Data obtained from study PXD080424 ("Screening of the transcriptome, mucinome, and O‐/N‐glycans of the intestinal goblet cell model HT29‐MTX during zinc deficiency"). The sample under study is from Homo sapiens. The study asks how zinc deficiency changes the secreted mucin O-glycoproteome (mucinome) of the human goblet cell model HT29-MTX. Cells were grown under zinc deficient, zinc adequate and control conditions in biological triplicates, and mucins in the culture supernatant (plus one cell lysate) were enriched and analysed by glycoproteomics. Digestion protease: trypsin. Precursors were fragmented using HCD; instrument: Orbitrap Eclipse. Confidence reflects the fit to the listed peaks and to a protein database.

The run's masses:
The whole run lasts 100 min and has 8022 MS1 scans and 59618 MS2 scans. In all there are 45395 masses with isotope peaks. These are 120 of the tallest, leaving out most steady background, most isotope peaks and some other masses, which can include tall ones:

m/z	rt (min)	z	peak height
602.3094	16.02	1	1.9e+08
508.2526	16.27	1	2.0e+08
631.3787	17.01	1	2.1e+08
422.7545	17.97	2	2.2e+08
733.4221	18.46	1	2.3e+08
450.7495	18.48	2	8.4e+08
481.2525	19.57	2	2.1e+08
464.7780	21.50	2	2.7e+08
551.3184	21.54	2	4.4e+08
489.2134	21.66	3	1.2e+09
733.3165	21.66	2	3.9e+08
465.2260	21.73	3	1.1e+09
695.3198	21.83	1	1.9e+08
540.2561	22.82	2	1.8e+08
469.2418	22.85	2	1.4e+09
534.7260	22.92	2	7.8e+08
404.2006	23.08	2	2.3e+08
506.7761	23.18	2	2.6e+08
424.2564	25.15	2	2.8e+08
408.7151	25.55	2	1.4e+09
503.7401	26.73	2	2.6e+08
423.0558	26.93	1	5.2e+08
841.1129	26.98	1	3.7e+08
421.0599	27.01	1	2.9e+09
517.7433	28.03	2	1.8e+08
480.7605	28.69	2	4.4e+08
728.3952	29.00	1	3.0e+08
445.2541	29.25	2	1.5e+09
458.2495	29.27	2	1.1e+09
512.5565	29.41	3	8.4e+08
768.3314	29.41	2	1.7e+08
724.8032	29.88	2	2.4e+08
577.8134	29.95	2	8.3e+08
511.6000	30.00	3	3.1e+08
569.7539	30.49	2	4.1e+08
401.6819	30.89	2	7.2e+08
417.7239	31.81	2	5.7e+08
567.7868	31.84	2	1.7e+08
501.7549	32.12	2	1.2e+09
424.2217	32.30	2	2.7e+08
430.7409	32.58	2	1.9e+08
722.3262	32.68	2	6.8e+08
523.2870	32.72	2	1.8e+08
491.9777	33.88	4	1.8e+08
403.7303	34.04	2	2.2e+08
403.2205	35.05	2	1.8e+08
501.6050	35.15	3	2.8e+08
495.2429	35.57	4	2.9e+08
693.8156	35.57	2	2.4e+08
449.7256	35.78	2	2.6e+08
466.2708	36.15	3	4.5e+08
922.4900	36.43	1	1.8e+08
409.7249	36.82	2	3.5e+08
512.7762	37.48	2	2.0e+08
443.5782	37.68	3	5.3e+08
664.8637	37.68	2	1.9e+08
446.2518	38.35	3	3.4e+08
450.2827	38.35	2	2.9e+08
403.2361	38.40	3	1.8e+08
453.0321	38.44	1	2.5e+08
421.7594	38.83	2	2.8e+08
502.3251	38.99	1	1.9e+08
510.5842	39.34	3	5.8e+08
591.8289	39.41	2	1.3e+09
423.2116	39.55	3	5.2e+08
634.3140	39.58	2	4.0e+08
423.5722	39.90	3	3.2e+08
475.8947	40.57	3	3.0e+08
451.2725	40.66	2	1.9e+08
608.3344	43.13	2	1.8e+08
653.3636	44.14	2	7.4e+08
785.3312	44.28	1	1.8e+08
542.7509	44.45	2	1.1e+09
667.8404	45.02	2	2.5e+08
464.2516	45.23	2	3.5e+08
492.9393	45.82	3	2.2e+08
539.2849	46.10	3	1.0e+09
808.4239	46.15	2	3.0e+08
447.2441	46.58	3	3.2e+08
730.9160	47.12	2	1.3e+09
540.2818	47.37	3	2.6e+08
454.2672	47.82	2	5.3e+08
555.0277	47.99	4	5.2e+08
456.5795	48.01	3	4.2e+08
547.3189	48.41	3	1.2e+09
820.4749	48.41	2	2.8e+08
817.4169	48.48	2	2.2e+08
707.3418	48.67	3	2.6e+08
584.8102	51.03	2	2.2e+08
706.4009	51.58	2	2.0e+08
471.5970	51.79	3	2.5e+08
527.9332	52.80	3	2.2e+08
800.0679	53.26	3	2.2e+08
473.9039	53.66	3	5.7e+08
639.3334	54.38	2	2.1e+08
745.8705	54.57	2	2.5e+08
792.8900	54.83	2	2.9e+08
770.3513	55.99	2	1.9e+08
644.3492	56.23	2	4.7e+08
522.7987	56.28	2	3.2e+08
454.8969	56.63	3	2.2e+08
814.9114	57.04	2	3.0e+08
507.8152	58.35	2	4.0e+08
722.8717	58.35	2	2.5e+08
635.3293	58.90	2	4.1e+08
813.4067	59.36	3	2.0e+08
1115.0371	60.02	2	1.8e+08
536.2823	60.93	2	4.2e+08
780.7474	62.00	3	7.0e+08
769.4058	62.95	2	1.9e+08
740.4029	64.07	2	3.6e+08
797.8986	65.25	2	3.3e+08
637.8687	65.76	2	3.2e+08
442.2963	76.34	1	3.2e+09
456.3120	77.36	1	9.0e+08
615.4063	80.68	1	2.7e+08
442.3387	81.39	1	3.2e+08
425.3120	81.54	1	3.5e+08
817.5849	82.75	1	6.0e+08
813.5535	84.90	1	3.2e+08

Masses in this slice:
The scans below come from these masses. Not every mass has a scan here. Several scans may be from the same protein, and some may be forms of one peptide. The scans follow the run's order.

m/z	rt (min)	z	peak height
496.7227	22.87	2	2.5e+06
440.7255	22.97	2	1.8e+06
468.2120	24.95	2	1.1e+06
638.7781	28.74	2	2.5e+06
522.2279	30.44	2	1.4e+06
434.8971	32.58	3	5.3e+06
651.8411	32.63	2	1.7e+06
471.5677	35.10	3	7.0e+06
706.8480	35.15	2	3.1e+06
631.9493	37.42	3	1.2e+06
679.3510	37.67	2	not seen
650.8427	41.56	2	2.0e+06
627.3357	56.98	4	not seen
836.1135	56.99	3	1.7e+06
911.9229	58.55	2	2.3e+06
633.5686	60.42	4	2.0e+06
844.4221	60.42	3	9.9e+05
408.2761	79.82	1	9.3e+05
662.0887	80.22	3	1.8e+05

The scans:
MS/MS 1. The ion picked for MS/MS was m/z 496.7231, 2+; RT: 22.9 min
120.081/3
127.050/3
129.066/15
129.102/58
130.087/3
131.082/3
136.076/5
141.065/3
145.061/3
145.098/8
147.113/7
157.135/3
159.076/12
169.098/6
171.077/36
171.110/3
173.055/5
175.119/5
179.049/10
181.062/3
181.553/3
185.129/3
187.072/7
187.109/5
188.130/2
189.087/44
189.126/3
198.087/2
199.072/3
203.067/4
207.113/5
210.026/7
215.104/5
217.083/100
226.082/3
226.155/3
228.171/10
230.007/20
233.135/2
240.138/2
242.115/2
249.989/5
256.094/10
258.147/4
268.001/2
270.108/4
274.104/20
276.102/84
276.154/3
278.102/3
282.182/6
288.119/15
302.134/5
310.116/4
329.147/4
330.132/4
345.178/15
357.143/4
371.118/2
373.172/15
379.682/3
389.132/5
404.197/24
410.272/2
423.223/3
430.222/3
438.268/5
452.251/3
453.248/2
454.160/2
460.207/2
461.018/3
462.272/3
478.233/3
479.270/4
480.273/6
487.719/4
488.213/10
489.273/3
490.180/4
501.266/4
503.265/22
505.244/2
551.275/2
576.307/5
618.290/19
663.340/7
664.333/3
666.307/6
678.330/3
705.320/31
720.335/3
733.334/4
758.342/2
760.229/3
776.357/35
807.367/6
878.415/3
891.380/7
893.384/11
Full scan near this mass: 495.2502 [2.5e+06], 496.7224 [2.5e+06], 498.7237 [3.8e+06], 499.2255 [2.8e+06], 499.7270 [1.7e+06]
Best candidate: TDASDVKPC(+57.02), 0.99
Identified fragments: 179.049 [y1 +C(+57.02)], 276.102 [y2 +P], 404.197 [y3 +K], 503.265 [y4 +V], 618.290 [y5 +D], 705.320 [y6 +S], 776.357 [y7 +A], 891.380 [y8 +D], 217.083 [b2 +TD], 288.119 [b3 +A], 490.180 [b5 +SD], 758.342 [y7-H2O], 379.682 [y7-H2O^2], 199.072 [b2-H2O], 270.108 [b3-H2O], 357.143 [b4-H2O], 189.087 [a2], 487.719 [precursor-H2O^2], 488.213 [precursor-NH3^2], 131.082 [internal AS-CO], 141.065 [internal AS-H2O], 159.076 [internal AS], 187.072 [internal DA], 187.109 [internal DV-CO], 203.067 [internal SD], 215.104 [internal DV], 226.155 [internal KP], 228.171 [internal VK], 256.094 [internal DAS-H2O], 274.104 [internal DAS], 302.134 [internal SDV], 373.172 [internal ASDV], 389.132 [internal DASD]

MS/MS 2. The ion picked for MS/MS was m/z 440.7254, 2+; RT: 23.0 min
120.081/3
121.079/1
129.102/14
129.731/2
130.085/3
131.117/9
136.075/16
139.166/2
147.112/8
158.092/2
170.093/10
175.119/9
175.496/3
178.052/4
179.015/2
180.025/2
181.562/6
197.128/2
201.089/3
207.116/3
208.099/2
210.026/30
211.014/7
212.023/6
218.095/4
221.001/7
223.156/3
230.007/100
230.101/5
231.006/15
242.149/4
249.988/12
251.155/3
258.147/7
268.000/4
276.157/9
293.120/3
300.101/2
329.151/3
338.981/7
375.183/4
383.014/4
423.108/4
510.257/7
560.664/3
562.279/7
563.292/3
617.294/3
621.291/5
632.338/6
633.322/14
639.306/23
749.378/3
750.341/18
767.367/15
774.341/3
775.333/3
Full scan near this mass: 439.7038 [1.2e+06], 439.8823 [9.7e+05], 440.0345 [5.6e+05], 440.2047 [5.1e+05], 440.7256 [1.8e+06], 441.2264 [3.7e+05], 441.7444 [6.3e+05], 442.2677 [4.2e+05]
Best candidate: IQEAYEK, 0.98
Identified fragments: 147.112 [y1 +K], 276.157 [y2 +E], 510.257 [y4 +AY], 639.306 [y5 +E], 767.367 [y6 +Q], 242.149 [b2 +IQ], 129.102 [y1-H2O], 130.085 [y1-NH3], 258.147 [y2-H2O], 621.291 [y5-H2O], 750.341 [y6-NH3], 375.183 [y6-H2O^2], 136.075 [imm(Y)]

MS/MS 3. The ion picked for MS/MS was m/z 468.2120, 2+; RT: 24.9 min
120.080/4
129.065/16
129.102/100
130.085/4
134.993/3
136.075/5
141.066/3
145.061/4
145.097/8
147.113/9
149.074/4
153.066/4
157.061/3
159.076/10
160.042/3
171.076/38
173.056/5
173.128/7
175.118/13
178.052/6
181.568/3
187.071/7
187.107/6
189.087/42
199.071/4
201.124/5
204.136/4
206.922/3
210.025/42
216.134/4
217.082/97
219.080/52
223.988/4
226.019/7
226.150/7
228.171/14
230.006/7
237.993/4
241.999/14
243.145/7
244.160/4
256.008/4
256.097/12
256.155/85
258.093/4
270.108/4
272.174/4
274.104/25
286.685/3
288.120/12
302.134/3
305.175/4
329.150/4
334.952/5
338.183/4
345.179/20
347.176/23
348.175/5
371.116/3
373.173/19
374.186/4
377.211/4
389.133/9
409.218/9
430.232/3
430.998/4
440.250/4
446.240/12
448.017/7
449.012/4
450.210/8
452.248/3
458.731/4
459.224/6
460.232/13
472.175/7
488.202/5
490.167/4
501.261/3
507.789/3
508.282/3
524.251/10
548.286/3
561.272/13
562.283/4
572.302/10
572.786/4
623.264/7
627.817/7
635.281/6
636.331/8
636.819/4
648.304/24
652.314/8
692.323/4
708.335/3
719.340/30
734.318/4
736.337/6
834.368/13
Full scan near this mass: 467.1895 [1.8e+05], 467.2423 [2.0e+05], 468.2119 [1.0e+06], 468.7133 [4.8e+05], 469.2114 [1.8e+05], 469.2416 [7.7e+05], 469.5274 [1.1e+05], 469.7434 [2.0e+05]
Relative to scan 1, this peptide measures about 57.02 Da lighter. Shared peaks include scan 1's b2 and b3. Moved by the same mass: scan 1's y2 to 219.080, y3 to 347.176, y4 to 446.240, y5 to 561.272, y6 to 648.304.
Best candidate: TDASDVKPC, 0.99
Identified fragments: 219.080 [y2 +PC], 347.176 [y3 +K], 446.240 [y4 +V], 561.272 [y5 +D], 648.304 [y6 +S], 719.340 [y7 +A], 834.368 [y8 +D], 217.082 [b2 +TD], 288.120 [b3 +A], 199.071 [b2-H2O], 270.108 [b3-H2O], 189.087 [a2], 274.104 [internal DAS], 302.134 [internal SDV], 373.173 [internal ASDV], 389.133 [internal DASD], 430.232 [internal SDVK], 440.250 [internal DVKP]

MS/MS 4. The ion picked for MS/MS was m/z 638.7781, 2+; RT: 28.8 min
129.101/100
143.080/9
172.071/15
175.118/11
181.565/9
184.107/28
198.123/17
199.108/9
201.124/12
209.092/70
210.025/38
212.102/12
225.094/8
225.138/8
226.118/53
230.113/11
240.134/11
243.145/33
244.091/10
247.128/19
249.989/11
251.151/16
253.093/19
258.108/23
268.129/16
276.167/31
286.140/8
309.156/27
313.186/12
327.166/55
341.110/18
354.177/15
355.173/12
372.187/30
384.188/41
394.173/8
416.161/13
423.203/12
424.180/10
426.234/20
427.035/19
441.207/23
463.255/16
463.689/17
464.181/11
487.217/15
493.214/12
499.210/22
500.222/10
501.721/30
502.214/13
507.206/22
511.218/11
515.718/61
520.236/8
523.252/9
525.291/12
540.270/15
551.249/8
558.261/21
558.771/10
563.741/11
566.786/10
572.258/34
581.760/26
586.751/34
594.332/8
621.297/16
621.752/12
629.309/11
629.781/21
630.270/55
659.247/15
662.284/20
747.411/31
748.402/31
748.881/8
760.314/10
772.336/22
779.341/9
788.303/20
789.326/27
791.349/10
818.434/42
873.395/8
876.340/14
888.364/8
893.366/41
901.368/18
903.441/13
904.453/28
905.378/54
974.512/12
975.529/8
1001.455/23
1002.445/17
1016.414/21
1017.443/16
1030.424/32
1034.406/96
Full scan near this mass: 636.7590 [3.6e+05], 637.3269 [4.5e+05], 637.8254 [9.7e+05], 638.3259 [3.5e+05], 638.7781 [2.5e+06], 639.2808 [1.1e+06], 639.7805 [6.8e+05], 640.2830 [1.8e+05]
Best candidate: NKEDQYDHLD, 0.99
Identified fragments: 247.128 [y2 +LD], 384.188 [y3 +H], 499.210 [y4 +D], 662.284 [y5 +Y], 905.378 [y7 +DQ], 1034.406 [y8 +E], 581.760 [y9^2 +K], 243.145 [b2 +NK], 372.187 [b3 +E], 487.217 [b4 +D], 893.366 [b7 +QYD], 1030.424 [b8 +H], 515.718 [b8^2], 572.258 [b9^2 +L], 772.336 [y6-H2O], 1016.414 [y8-H2O], 225.138 [b2-H2O], 226.118 [b2-NH3], 354.177 [b3-H2O], 760.314 [b6-H2O], 876.340 [b7-NH3], 507.206 [b8-NH3^2], 563.741 [b9-NH3^2], 629.781 [precursor-H2O^2], 630.270 [precursor-NH3^2]

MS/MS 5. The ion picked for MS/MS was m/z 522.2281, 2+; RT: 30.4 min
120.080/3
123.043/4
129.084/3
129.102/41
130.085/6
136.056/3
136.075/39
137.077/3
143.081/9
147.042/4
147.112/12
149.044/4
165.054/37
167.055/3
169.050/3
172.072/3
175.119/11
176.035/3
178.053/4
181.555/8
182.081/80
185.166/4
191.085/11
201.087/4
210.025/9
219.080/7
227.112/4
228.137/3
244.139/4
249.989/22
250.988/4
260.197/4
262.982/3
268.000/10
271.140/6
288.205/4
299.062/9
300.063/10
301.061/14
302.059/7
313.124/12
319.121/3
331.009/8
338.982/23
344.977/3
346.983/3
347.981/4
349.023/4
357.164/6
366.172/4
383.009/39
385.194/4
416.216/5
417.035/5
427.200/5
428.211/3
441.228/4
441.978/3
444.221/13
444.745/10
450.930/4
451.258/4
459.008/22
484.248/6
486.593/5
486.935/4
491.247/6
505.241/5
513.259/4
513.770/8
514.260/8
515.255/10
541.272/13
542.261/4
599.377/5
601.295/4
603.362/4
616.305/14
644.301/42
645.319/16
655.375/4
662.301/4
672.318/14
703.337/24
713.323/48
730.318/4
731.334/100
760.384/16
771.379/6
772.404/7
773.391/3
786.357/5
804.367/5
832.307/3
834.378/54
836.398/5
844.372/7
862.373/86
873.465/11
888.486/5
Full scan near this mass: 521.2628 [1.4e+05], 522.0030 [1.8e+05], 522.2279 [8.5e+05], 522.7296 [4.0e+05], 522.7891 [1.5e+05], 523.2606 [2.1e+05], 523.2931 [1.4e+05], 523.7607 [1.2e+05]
Best candidate: SRAEAESMY, 0.99
Identified fragments: 182.081 [y1 +Y], 313.124 [y2 +M], 244.139 [b2 +SR], 444.221 [b4 +AE], 515.255 [b5 +A], 644.301 [b6 +E], 731.334 [b7 +S], 366.172 [b7^2], 862.373 [b8 +M], 227.112 [b2-NH3], 427.200 [b4-NH3], 713.323 [b7-H2O], 357.164 [b7-H2O^2], 844.372 [b8-H2O], 616.305 [a6], 703.337 [a7], 834.378 [a8], 136.075 [imm(Y)], 137.077 [imm(Y) M+1]

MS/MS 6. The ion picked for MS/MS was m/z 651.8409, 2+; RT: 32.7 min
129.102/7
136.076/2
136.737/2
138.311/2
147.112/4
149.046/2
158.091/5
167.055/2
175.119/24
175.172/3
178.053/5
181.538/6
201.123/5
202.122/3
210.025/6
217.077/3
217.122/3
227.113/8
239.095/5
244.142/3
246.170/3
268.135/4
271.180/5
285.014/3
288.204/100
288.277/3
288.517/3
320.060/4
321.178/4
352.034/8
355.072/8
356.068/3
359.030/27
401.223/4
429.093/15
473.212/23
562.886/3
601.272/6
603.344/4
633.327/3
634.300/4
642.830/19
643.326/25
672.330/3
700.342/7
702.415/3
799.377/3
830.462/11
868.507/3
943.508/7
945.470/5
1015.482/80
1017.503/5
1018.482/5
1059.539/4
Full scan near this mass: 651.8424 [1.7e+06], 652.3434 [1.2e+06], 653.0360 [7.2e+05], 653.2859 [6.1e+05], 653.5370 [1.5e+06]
Best candidate: SRNDQVVTDLR, 0.99
Identified fragments: 175.119 [y1 +R], 288.204 [y2 +L], 603.344 [y5 +VTD], 702.415 [y6 +V], 830.462 [y7 +Q], 1059.539 [y9 +ND], 244.142 [b2 +SR], 473.212 [b4 +ND], 601.272 [b5 +Q], 700.342 [b6 +V], 1015.482 [b9 +VTD], 158.091 [y1-NH3], 271.180 [y2-NH3], 227.113 [b2-NH3], 642.830 [precursor-H2O^2], 643.326 [precursor-NH3^2], 201.123 [internal VT]

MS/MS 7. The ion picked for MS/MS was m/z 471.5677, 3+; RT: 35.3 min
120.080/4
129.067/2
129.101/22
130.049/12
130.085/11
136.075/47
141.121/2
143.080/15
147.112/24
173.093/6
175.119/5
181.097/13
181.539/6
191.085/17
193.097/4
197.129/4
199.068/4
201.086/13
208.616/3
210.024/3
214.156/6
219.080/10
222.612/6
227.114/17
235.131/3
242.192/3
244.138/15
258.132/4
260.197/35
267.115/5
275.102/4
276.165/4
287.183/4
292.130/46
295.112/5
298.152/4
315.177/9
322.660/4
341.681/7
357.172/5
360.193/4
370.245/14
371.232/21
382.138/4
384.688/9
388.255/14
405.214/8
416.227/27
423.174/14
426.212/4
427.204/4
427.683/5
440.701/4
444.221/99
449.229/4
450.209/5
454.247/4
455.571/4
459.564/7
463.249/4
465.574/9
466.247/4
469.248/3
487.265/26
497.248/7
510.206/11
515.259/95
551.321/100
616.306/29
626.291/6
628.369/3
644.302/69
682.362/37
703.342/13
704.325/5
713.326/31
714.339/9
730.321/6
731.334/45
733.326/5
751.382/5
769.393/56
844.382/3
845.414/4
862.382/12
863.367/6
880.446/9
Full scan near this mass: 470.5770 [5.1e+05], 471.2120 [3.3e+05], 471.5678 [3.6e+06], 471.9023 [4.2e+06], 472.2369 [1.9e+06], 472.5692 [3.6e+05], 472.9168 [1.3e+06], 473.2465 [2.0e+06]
Relative to scan 5, this peptide measures about 369.24 Da heavier. Shared peaks include that scan's b2, b4, b5, b6, b7 and b8. Moved by the same mass: scan 5's y1 to 551.321 (y4 here), y2 to 682.362 (y5 here).
Best candidate: SRAEAESMYQIK, 0.99
Identified fragments: 147.112 [y1 +K], 260.197 [y2 +I], 388.255 [y3 +Q], 551.321 [y4 +Y], 276.165 [y4^2], 682.362 [y5 +M], 341.681 [y5^2], 769.393 [y6 +S], 244.138 [b2 +SR], 315.177 [b3 +A], 444.221 [b4 +E], 222.612 [b4^2], 515.259 [b5 +A], 258.132 [b5^2], 644.302 [b6 +E], 322.660 [b6^2], 731.334 [b7 +S], 862.382 [b8 +M], 129.101 [y1-H2O], 130.085 [y1-NH3], 370.245 [y3-H2O], 371.232 [y3-NH3], 751.382 [y6-H2O], 227.114 [b2-NH3], 298.152 [b3-NH3], 426.212 [b4-H2O], 497.248 [b5-H2O], 626.291 [b6-H2O], 713.326 [b7-H2O], 423.174 [b8-NH3^2], 287.183 [a3], 416.227 [a4], 487.265 [a5], 616.306 [a6], 703.342 [a7], 173.093 [internal AE-CO], 191.085 [internal SM-CO], 201.086 [internal AE], 219.080 [internal SM], 267.115 [internal MY-CO], 292.130 [internal YQ], 295.112 [internal MY], 405.214 [internal YQI], 510.206 [internal SMYQ], 136.075 [imm(Y)]

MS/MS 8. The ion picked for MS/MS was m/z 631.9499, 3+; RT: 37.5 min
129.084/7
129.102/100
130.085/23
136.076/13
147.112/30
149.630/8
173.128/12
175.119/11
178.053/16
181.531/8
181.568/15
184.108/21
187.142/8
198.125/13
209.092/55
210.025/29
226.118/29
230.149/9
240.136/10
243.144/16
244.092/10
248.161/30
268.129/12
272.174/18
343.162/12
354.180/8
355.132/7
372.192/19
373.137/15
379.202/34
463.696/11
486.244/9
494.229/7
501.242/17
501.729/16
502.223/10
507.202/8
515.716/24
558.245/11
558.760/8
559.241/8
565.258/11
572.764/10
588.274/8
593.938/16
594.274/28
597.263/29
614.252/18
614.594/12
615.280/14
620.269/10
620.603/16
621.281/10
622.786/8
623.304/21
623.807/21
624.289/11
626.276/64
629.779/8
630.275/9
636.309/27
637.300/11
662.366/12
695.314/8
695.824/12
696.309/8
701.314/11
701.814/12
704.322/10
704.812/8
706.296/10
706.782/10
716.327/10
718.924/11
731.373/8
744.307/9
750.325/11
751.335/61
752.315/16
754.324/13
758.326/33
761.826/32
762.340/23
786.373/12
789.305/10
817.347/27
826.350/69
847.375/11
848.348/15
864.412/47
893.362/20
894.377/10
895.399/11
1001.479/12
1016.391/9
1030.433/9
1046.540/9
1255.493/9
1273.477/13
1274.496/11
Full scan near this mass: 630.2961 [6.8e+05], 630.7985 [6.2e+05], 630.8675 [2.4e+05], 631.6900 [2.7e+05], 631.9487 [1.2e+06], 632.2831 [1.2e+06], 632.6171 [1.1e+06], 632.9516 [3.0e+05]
Compared with scan 4, this peptide measures about 617.29 Da heavier. Recurring here: that scan's b2, b3, b7, b8 and b8^2. Shifted by that mass: scan 4's y2 to 864.412 (y8 here), y3 to 1001.479 (y9 here).
Best candidate: NKEDQYDHLDAADMTK, 0.99
Identified fragments: 147.112 [y1 +K], 248.161 [y2 +T], 379.202 [y3 +M], 494.229 [y4 +D], 565.258 [y5 +A], 636.309 [y6 +A], 751.335 [y7 +D], 864.412 [y8 +L], 1001.479 [y9 +H], 501.242 [y9^2], 558.760 [y10^2 +D], 704.322 [y12^2 +QY], 761.826 [y13^2 +D], 826.350 [y14^2 +E], 593.938 [y15^3 +K], 243.144 [b2 +NK], 372.192 [b3 +E], 615.280 [b5 +DQ], 893.362 [b7 +YD], 1030.433 [b8 +H], 515.716 [b8^2], 629.779 [b10^2 +LD], 758.326 [b13^2 +AAD], 129.102 [y1-H2O], 130.085 [y1-NH3], 230.149 [y2-H2O], 847.375 [y8-NH3], 695.314 [y12-H2O^2], 817.347 [y14-H2O^2], 226.118 [b2-NH3], 354.180 [b3-H2O], 597.263 [b5-H2O], 507.202 [b8-NH3^2], 626.276 [precursor-NH3^3], 244.092 [internal DQ], 373.137 [internal EDQ], 136.076 [imm(Y)], 594.274 [y15^3 M+1], 630.275 [b10^2 M+1]

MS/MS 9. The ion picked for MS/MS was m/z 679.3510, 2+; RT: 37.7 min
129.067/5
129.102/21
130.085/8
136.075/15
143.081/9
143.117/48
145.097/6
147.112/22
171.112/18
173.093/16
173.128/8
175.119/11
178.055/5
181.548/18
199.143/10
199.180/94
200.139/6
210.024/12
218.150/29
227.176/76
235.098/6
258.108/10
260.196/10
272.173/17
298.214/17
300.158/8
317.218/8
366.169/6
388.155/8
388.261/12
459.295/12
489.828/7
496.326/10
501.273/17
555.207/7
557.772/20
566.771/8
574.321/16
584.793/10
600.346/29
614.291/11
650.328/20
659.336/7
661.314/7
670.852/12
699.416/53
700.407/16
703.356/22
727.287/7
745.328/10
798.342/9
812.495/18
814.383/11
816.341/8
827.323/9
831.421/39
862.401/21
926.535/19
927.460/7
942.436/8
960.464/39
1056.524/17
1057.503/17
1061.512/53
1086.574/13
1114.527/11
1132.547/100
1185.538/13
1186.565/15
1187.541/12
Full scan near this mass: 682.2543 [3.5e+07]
Best candidate: AAEC(+57.02)NIVVTQPR, 0.90
Identified fragments: 175.119 [y1 +R], 272.173 [y2 +P], 501.273 [y4 +TQ], 600.346 [y5 +V], 699.416 [y6 +V], 812.495 [y7 +I], 926.535 [y8 +N], 1086.574 [y9 +C(+57.02)], 143.081 [b2 +AA]
Likely interfering peptide: LLATEQEDAAVAK, charge 2, m/z 679.86; its peaks: 147.112 [y1], 218.150 [y2], 227.176 [b2], 298.214 [b3], 317.218 [y3], 459.295 [y5], 574.321 [y6], 831.421 [y8], 960.464 [y9], 1061.512 [y10], 1132.547 [y11]

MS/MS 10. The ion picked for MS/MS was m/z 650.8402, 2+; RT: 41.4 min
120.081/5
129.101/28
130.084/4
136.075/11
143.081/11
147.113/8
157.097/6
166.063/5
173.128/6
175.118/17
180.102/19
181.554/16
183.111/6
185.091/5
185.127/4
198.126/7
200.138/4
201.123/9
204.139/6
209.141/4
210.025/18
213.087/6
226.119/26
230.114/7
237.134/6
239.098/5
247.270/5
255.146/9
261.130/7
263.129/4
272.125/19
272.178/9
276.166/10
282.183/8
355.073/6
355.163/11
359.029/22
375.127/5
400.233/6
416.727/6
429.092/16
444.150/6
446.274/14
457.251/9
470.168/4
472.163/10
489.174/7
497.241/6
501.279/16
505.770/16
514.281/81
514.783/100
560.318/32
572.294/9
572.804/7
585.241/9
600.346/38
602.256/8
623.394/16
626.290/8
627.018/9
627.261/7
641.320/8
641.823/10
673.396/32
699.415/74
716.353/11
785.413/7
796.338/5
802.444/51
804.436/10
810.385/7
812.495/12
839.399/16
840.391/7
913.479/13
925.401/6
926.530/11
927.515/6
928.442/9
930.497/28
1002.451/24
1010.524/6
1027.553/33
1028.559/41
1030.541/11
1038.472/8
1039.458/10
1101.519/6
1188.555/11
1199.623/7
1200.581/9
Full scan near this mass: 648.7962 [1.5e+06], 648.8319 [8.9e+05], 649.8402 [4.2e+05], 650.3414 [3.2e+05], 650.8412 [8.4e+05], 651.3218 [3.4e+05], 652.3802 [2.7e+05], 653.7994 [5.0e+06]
Compared with scan 9, the neutral mass is about 57.02 Da lighter. The peaks in common include scan 9's b2, y1, y4, y5, y6, y7 and y8.
Best candidate: AAECNIVVTQPR, 0.99
Identified fragments: 175.118 [y1 +R], 400.233 [y3 +QP], 501.279 [y4 +T], 600.346 [y5 +V], 699.415 [y6 +V], 812.495 [y7 +I], 926.530 [y8 +N], 143.081 [b2 +AA], 272.125 [b3 +E], 375.127 [b4 +C], 489.174 [b5 +N], 602.256 [b6 +I], 255.146 [y2-NH3], 585.241 [b6-NH3], 641.823 [precursor-H2O^2]

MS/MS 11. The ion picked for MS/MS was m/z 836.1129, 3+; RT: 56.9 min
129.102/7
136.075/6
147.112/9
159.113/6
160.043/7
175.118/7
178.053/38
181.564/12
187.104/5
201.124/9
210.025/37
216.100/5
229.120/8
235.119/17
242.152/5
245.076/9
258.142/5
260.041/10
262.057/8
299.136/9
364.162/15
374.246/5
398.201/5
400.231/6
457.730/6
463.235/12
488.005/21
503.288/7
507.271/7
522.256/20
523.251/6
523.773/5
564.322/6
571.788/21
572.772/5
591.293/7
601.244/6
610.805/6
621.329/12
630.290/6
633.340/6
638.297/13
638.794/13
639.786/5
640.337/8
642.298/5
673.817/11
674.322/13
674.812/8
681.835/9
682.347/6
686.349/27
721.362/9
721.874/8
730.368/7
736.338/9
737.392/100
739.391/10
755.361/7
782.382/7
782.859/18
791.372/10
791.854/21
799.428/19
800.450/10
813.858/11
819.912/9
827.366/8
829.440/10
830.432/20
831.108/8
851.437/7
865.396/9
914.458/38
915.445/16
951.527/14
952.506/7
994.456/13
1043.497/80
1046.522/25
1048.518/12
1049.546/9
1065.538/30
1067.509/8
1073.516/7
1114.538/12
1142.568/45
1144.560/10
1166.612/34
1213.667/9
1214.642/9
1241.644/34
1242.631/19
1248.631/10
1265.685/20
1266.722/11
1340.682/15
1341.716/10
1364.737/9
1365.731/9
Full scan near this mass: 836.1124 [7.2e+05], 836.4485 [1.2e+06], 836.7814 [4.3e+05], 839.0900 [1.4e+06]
Best candidate: RIEESAIDEVVVTNTIPHEVQK, 0.99
Identified fragments: 147.112 [y1 +K], 374.246 [y3 +VQ], 503.288 [y4 +E], 640.337 [y5 +H], 737.392 [y6 +P], 951.527 [y8 +TI], 1166.612 [y10 +TN], 1265.685 [y11 +V], 633.340 [y11^2], 1364.737 [y12 +V], 686.349 [b6], 799.428 [b7 +I], 914.458 [b8 +D], 457.730 [b8^2], 1043.497 [b9 +E], 522.256 [b9^2], 1142.568 [b10 +V], 571.788 [b10^2], 1241.644 [b11 +V], 621.329 [b11^2], 1340.682 [b12 +V], 129.102 [y1-H2O], 258.142 [y2-NH3], 819.912 [b15-H2O^2], 830.432 [precursor-NH3^3], 201.124 [internal VT], 216.100 [internal TN], 229.120 [internal ID], 235.119 [internal PH], 245.076 [internal DE], 364.162 [internal PHE], 1365.731 [y12 M+1]

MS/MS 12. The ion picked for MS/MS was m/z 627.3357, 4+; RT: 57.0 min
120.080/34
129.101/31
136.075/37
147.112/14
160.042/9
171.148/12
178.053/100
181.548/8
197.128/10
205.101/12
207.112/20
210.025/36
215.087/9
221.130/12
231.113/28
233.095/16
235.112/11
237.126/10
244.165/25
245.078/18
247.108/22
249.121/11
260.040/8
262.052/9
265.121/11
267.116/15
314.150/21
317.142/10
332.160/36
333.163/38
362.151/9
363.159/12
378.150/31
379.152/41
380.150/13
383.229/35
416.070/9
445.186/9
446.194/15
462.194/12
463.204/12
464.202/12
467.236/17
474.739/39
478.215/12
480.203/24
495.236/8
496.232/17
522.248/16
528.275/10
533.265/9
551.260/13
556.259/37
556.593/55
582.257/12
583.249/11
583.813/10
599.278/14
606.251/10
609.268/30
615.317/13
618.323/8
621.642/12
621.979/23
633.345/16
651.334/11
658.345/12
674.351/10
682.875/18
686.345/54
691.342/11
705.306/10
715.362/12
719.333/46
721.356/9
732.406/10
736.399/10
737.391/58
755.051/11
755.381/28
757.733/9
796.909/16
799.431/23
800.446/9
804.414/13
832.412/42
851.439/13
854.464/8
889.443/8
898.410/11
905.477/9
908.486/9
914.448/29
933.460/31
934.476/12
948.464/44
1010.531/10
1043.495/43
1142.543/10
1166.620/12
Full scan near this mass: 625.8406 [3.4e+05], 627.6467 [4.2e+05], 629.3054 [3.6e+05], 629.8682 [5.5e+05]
The same neutral mass as scan 11, at another charge and at about the same time. The peaks in common include scan 11's b7, b8, b9, b9^2, y1, y6, y10 and y11^2.
Best candidate: RIEESAIDEVVVTNTIPHEVQK, 0.98
Identified fragments: 147.112 [y1 +K], 737.391 [y6], 1166.620 [y10], 583.813 [y10^2], 633.345 [y11^2 +V], 682.875 [y12^2 +V], 732.406 [y13^2 +V], 854.464 [y15^2 +DE], 528.275 [b4], 615.317 [b5 +S], 686.345 [b6 +A], 799.431 [b7 +I], 914.448 [b8 +D], 1043.495 [b9 +E], 522.248 [b9^2], 129.101 [y1-H2O], 658.345 [a6]

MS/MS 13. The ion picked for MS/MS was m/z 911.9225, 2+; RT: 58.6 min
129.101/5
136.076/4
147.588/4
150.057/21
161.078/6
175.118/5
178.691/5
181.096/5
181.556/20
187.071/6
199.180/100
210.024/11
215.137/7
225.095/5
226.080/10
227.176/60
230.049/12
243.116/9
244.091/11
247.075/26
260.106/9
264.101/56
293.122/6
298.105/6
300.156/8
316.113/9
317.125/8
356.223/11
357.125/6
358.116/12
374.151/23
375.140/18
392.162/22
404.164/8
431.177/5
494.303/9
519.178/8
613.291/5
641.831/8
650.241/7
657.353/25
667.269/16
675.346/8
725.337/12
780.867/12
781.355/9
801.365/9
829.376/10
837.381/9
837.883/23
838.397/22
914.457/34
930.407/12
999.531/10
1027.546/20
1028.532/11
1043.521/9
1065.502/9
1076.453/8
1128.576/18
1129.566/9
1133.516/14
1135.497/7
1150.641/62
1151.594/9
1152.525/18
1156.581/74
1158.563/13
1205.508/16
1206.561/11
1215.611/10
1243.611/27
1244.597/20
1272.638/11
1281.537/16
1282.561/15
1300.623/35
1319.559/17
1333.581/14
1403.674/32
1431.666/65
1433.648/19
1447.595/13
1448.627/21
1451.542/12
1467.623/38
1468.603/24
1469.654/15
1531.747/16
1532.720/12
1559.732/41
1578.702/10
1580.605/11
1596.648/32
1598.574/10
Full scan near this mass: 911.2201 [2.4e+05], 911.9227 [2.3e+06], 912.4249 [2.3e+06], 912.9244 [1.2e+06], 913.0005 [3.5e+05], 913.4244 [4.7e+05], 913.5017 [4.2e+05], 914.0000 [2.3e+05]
Best candidate: LLEGEESRLESGMQNM, 0.99
Identified fragments: 150.057 [y1 +M], 264.101 [y2 +N], 392.162 [y3 +Q], 1065.502 [y9], 1152.525 [y10 +S], 1281.537 [y11 +E], 1467.623 [y13 +GE], 1596.648 [y14 +E], 227.176 [b2 +LL], 356.223 [b3 +E], 914.457 [b8], 1027.546 [b9 +L], 1156.581 [b10 +E], 1243.611 [b11 +S], 1300.623 [b12 +G], 1431.666 [b13 +M], 1559.732 [b14 +Q], 837.381 [b15^2 +N], 247.075 [y2-NH3], 374.151 [y3-H2O], 375.140 [y3-NH3], 1135.497 [y10-NH3], 199.180 [a2], 1272.638 [a12], 1403.674 [a13], 1531.747 [a14], 187.071 [internal EG], 260.106 [internal MQ], 298.105 [internal EGE-H2O], 300.156 [internal LEG], 316.113 [internal EGE], 317.125 [internal GMQ]

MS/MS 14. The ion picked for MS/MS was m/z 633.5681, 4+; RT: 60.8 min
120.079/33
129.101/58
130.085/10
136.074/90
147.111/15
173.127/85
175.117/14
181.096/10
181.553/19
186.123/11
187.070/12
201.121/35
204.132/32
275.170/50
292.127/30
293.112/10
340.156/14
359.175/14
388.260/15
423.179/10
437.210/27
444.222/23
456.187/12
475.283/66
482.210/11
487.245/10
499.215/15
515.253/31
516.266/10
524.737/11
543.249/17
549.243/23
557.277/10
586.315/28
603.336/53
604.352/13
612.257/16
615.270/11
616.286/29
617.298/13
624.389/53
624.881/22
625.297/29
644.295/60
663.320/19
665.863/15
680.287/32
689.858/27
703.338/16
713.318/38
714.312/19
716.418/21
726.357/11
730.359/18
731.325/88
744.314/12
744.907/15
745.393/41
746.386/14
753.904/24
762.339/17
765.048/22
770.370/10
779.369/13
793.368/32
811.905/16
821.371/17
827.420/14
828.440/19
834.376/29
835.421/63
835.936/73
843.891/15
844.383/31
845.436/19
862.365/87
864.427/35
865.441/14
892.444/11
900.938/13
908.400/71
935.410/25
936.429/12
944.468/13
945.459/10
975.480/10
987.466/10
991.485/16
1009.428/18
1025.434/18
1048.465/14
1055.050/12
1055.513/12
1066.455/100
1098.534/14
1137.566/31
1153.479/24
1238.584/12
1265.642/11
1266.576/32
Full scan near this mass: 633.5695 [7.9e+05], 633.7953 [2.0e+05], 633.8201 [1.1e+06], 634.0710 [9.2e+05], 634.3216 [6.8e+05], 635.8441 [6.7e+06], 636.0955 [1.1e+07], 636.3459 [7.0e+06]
Relative to scan 7, this peptide measures about 1118.56 Da heavier. Recurring here: scan 7's b4, b5, b6, b7, b8 and y1.
Best candidate: SRAEAESMYQIKYEELQSLAGK, 0.99
Identified fragments: 147.111 [y1 +K], 204.132 [y2 +G], 275.170 [y3 +A], 388.260 [y4 +L], 475.283 [y5 +S], 603.336 [y6 +Q], 716.418 [y7 +L], 1137.566 [y10 +YEE], 1265.642 [y11 +K], 753.904 [y13^2 +QI], 835.421 [y14^2 +Y], 900.938 [y15^2 +M], 944.468 [y16^2 +S], 444.222 [b4], 515.253 [b5 +A], 644.295 [b6 +E], 731.325 [b7 +S], 862.365 [b8 +M], 1025.434 [b9 +Y], 1153.479 [b10 +Q], 1266.576 [b11 +I], 779.369 [b13^2 +KY], 843.891 [b14^2 +E], 908.400 [b15^2 +E], 129.101 [y1-H2O], 130.085 [y1-NH3], 186.123 [y2-H2O], 586.315 [y6-NH3], 828.440 [y8-NH3], 744.907 [y13-H2O^2], 745.393 [y13-NH3^2], 892.444 [y15-NH3^2], 713.318 [b7-H2O], 714.312 [b7-NH3], 423.179 [b8-NH3^2], 770.370 [b13-H2O^2], 173.127 [internal SL-CO], 201.121 [internal SL], 292.127 [internal YQ], 293.112 [internal YE], 136.074 [imm(Y)]

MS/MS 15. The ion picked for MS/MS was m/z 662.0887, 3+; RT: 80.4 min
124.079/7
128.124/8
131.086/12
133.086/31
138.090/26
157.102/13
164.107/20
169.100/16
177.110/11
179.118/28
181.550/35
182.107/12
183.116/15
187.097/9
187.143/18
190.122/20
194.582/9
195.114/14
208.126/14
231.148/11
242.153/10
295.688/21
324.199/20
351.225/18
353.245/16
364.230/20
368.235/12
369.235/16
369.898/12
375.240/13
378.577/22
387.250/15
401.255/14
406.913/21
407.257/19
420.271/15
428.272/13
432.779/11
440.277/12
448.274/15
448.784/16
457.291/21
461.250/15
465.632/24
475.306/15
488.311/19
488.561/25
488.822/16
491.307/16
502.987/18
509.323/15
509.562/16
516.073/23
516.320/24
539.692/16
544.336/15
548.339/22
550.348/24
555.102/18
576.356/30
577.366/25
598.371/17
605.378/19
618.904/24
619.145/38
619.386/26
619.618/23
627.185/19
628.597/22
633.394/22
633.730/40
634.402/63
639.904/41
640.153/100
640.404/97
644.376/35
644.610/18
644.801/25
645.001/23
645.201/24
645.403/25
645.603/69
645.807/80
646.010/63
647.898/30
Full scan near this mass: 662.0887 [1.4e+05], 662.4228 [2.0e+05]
Best candidate: none found

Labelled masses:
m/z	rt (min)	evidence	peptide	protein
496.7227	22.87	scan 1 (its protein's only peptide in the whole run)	TDASDVKPC(+57.02)	APOH (rests on one peptide)
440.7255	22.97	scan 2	IQEAYEK	AGMAT
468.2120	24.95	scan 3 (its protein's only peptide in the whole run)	TDASDVKPC	APOH (rests on one peptide)
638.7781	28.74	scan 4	NKEDQYDHLD	HSPA4
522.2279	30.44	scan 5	SRAEAESMY	KRT8 (or a close relative)
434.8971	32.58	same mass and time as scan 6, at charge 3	SRNDQVVTDLR	ASL
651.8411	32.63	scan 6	SRNDQVVTDLR	ASL
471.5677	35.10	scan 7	SRAEAESMYQIK	KRT8 (or a close relative)
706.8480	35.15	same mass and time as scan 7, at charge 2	SRAEAESMYQIK	KRT8 (or a close relative)
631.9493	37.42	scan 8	NKEDQYDHLDAADMTK	HSPA4
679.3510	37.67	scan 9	AAEC(+57.02)NIVVTQPR	DHX9
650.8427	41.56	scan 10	AAECNIVVTQPR	DHX9
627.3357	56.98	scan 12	RIEESAIDEVVVTNTIPHEVQK	PRPSAP2
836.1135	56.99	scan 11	RIEESAIDEVVVTNTIPHEVQK	PRPSAP2
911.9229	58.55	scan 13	LLEGEESRLESGMQNM	KRT8 (or a close relative)
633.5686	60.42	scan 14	SRAEAESMYQIKYEELQSLAGK	KRT8 (or a close relative)
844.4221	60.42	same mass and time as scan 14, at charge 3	SRAEAESMYQIKYEELQSLAGK	KRT8 (or a close relative)
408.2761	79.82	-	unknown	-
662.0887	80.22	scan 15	unknown	-

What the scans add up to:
- Scans 4 and 8: 2 peptides of Heat shock 70 kDa protein 4 (HSPA4, P34932). These scans cover residues 718-733 of its 840 residues.
- Scans 5, 7, 13 and 14: 4 peptides of Keratin, type II cytoskeletal 8 (KRT8, P05787). These scans cover residues 274-295 and 394-409 of its 483 residues.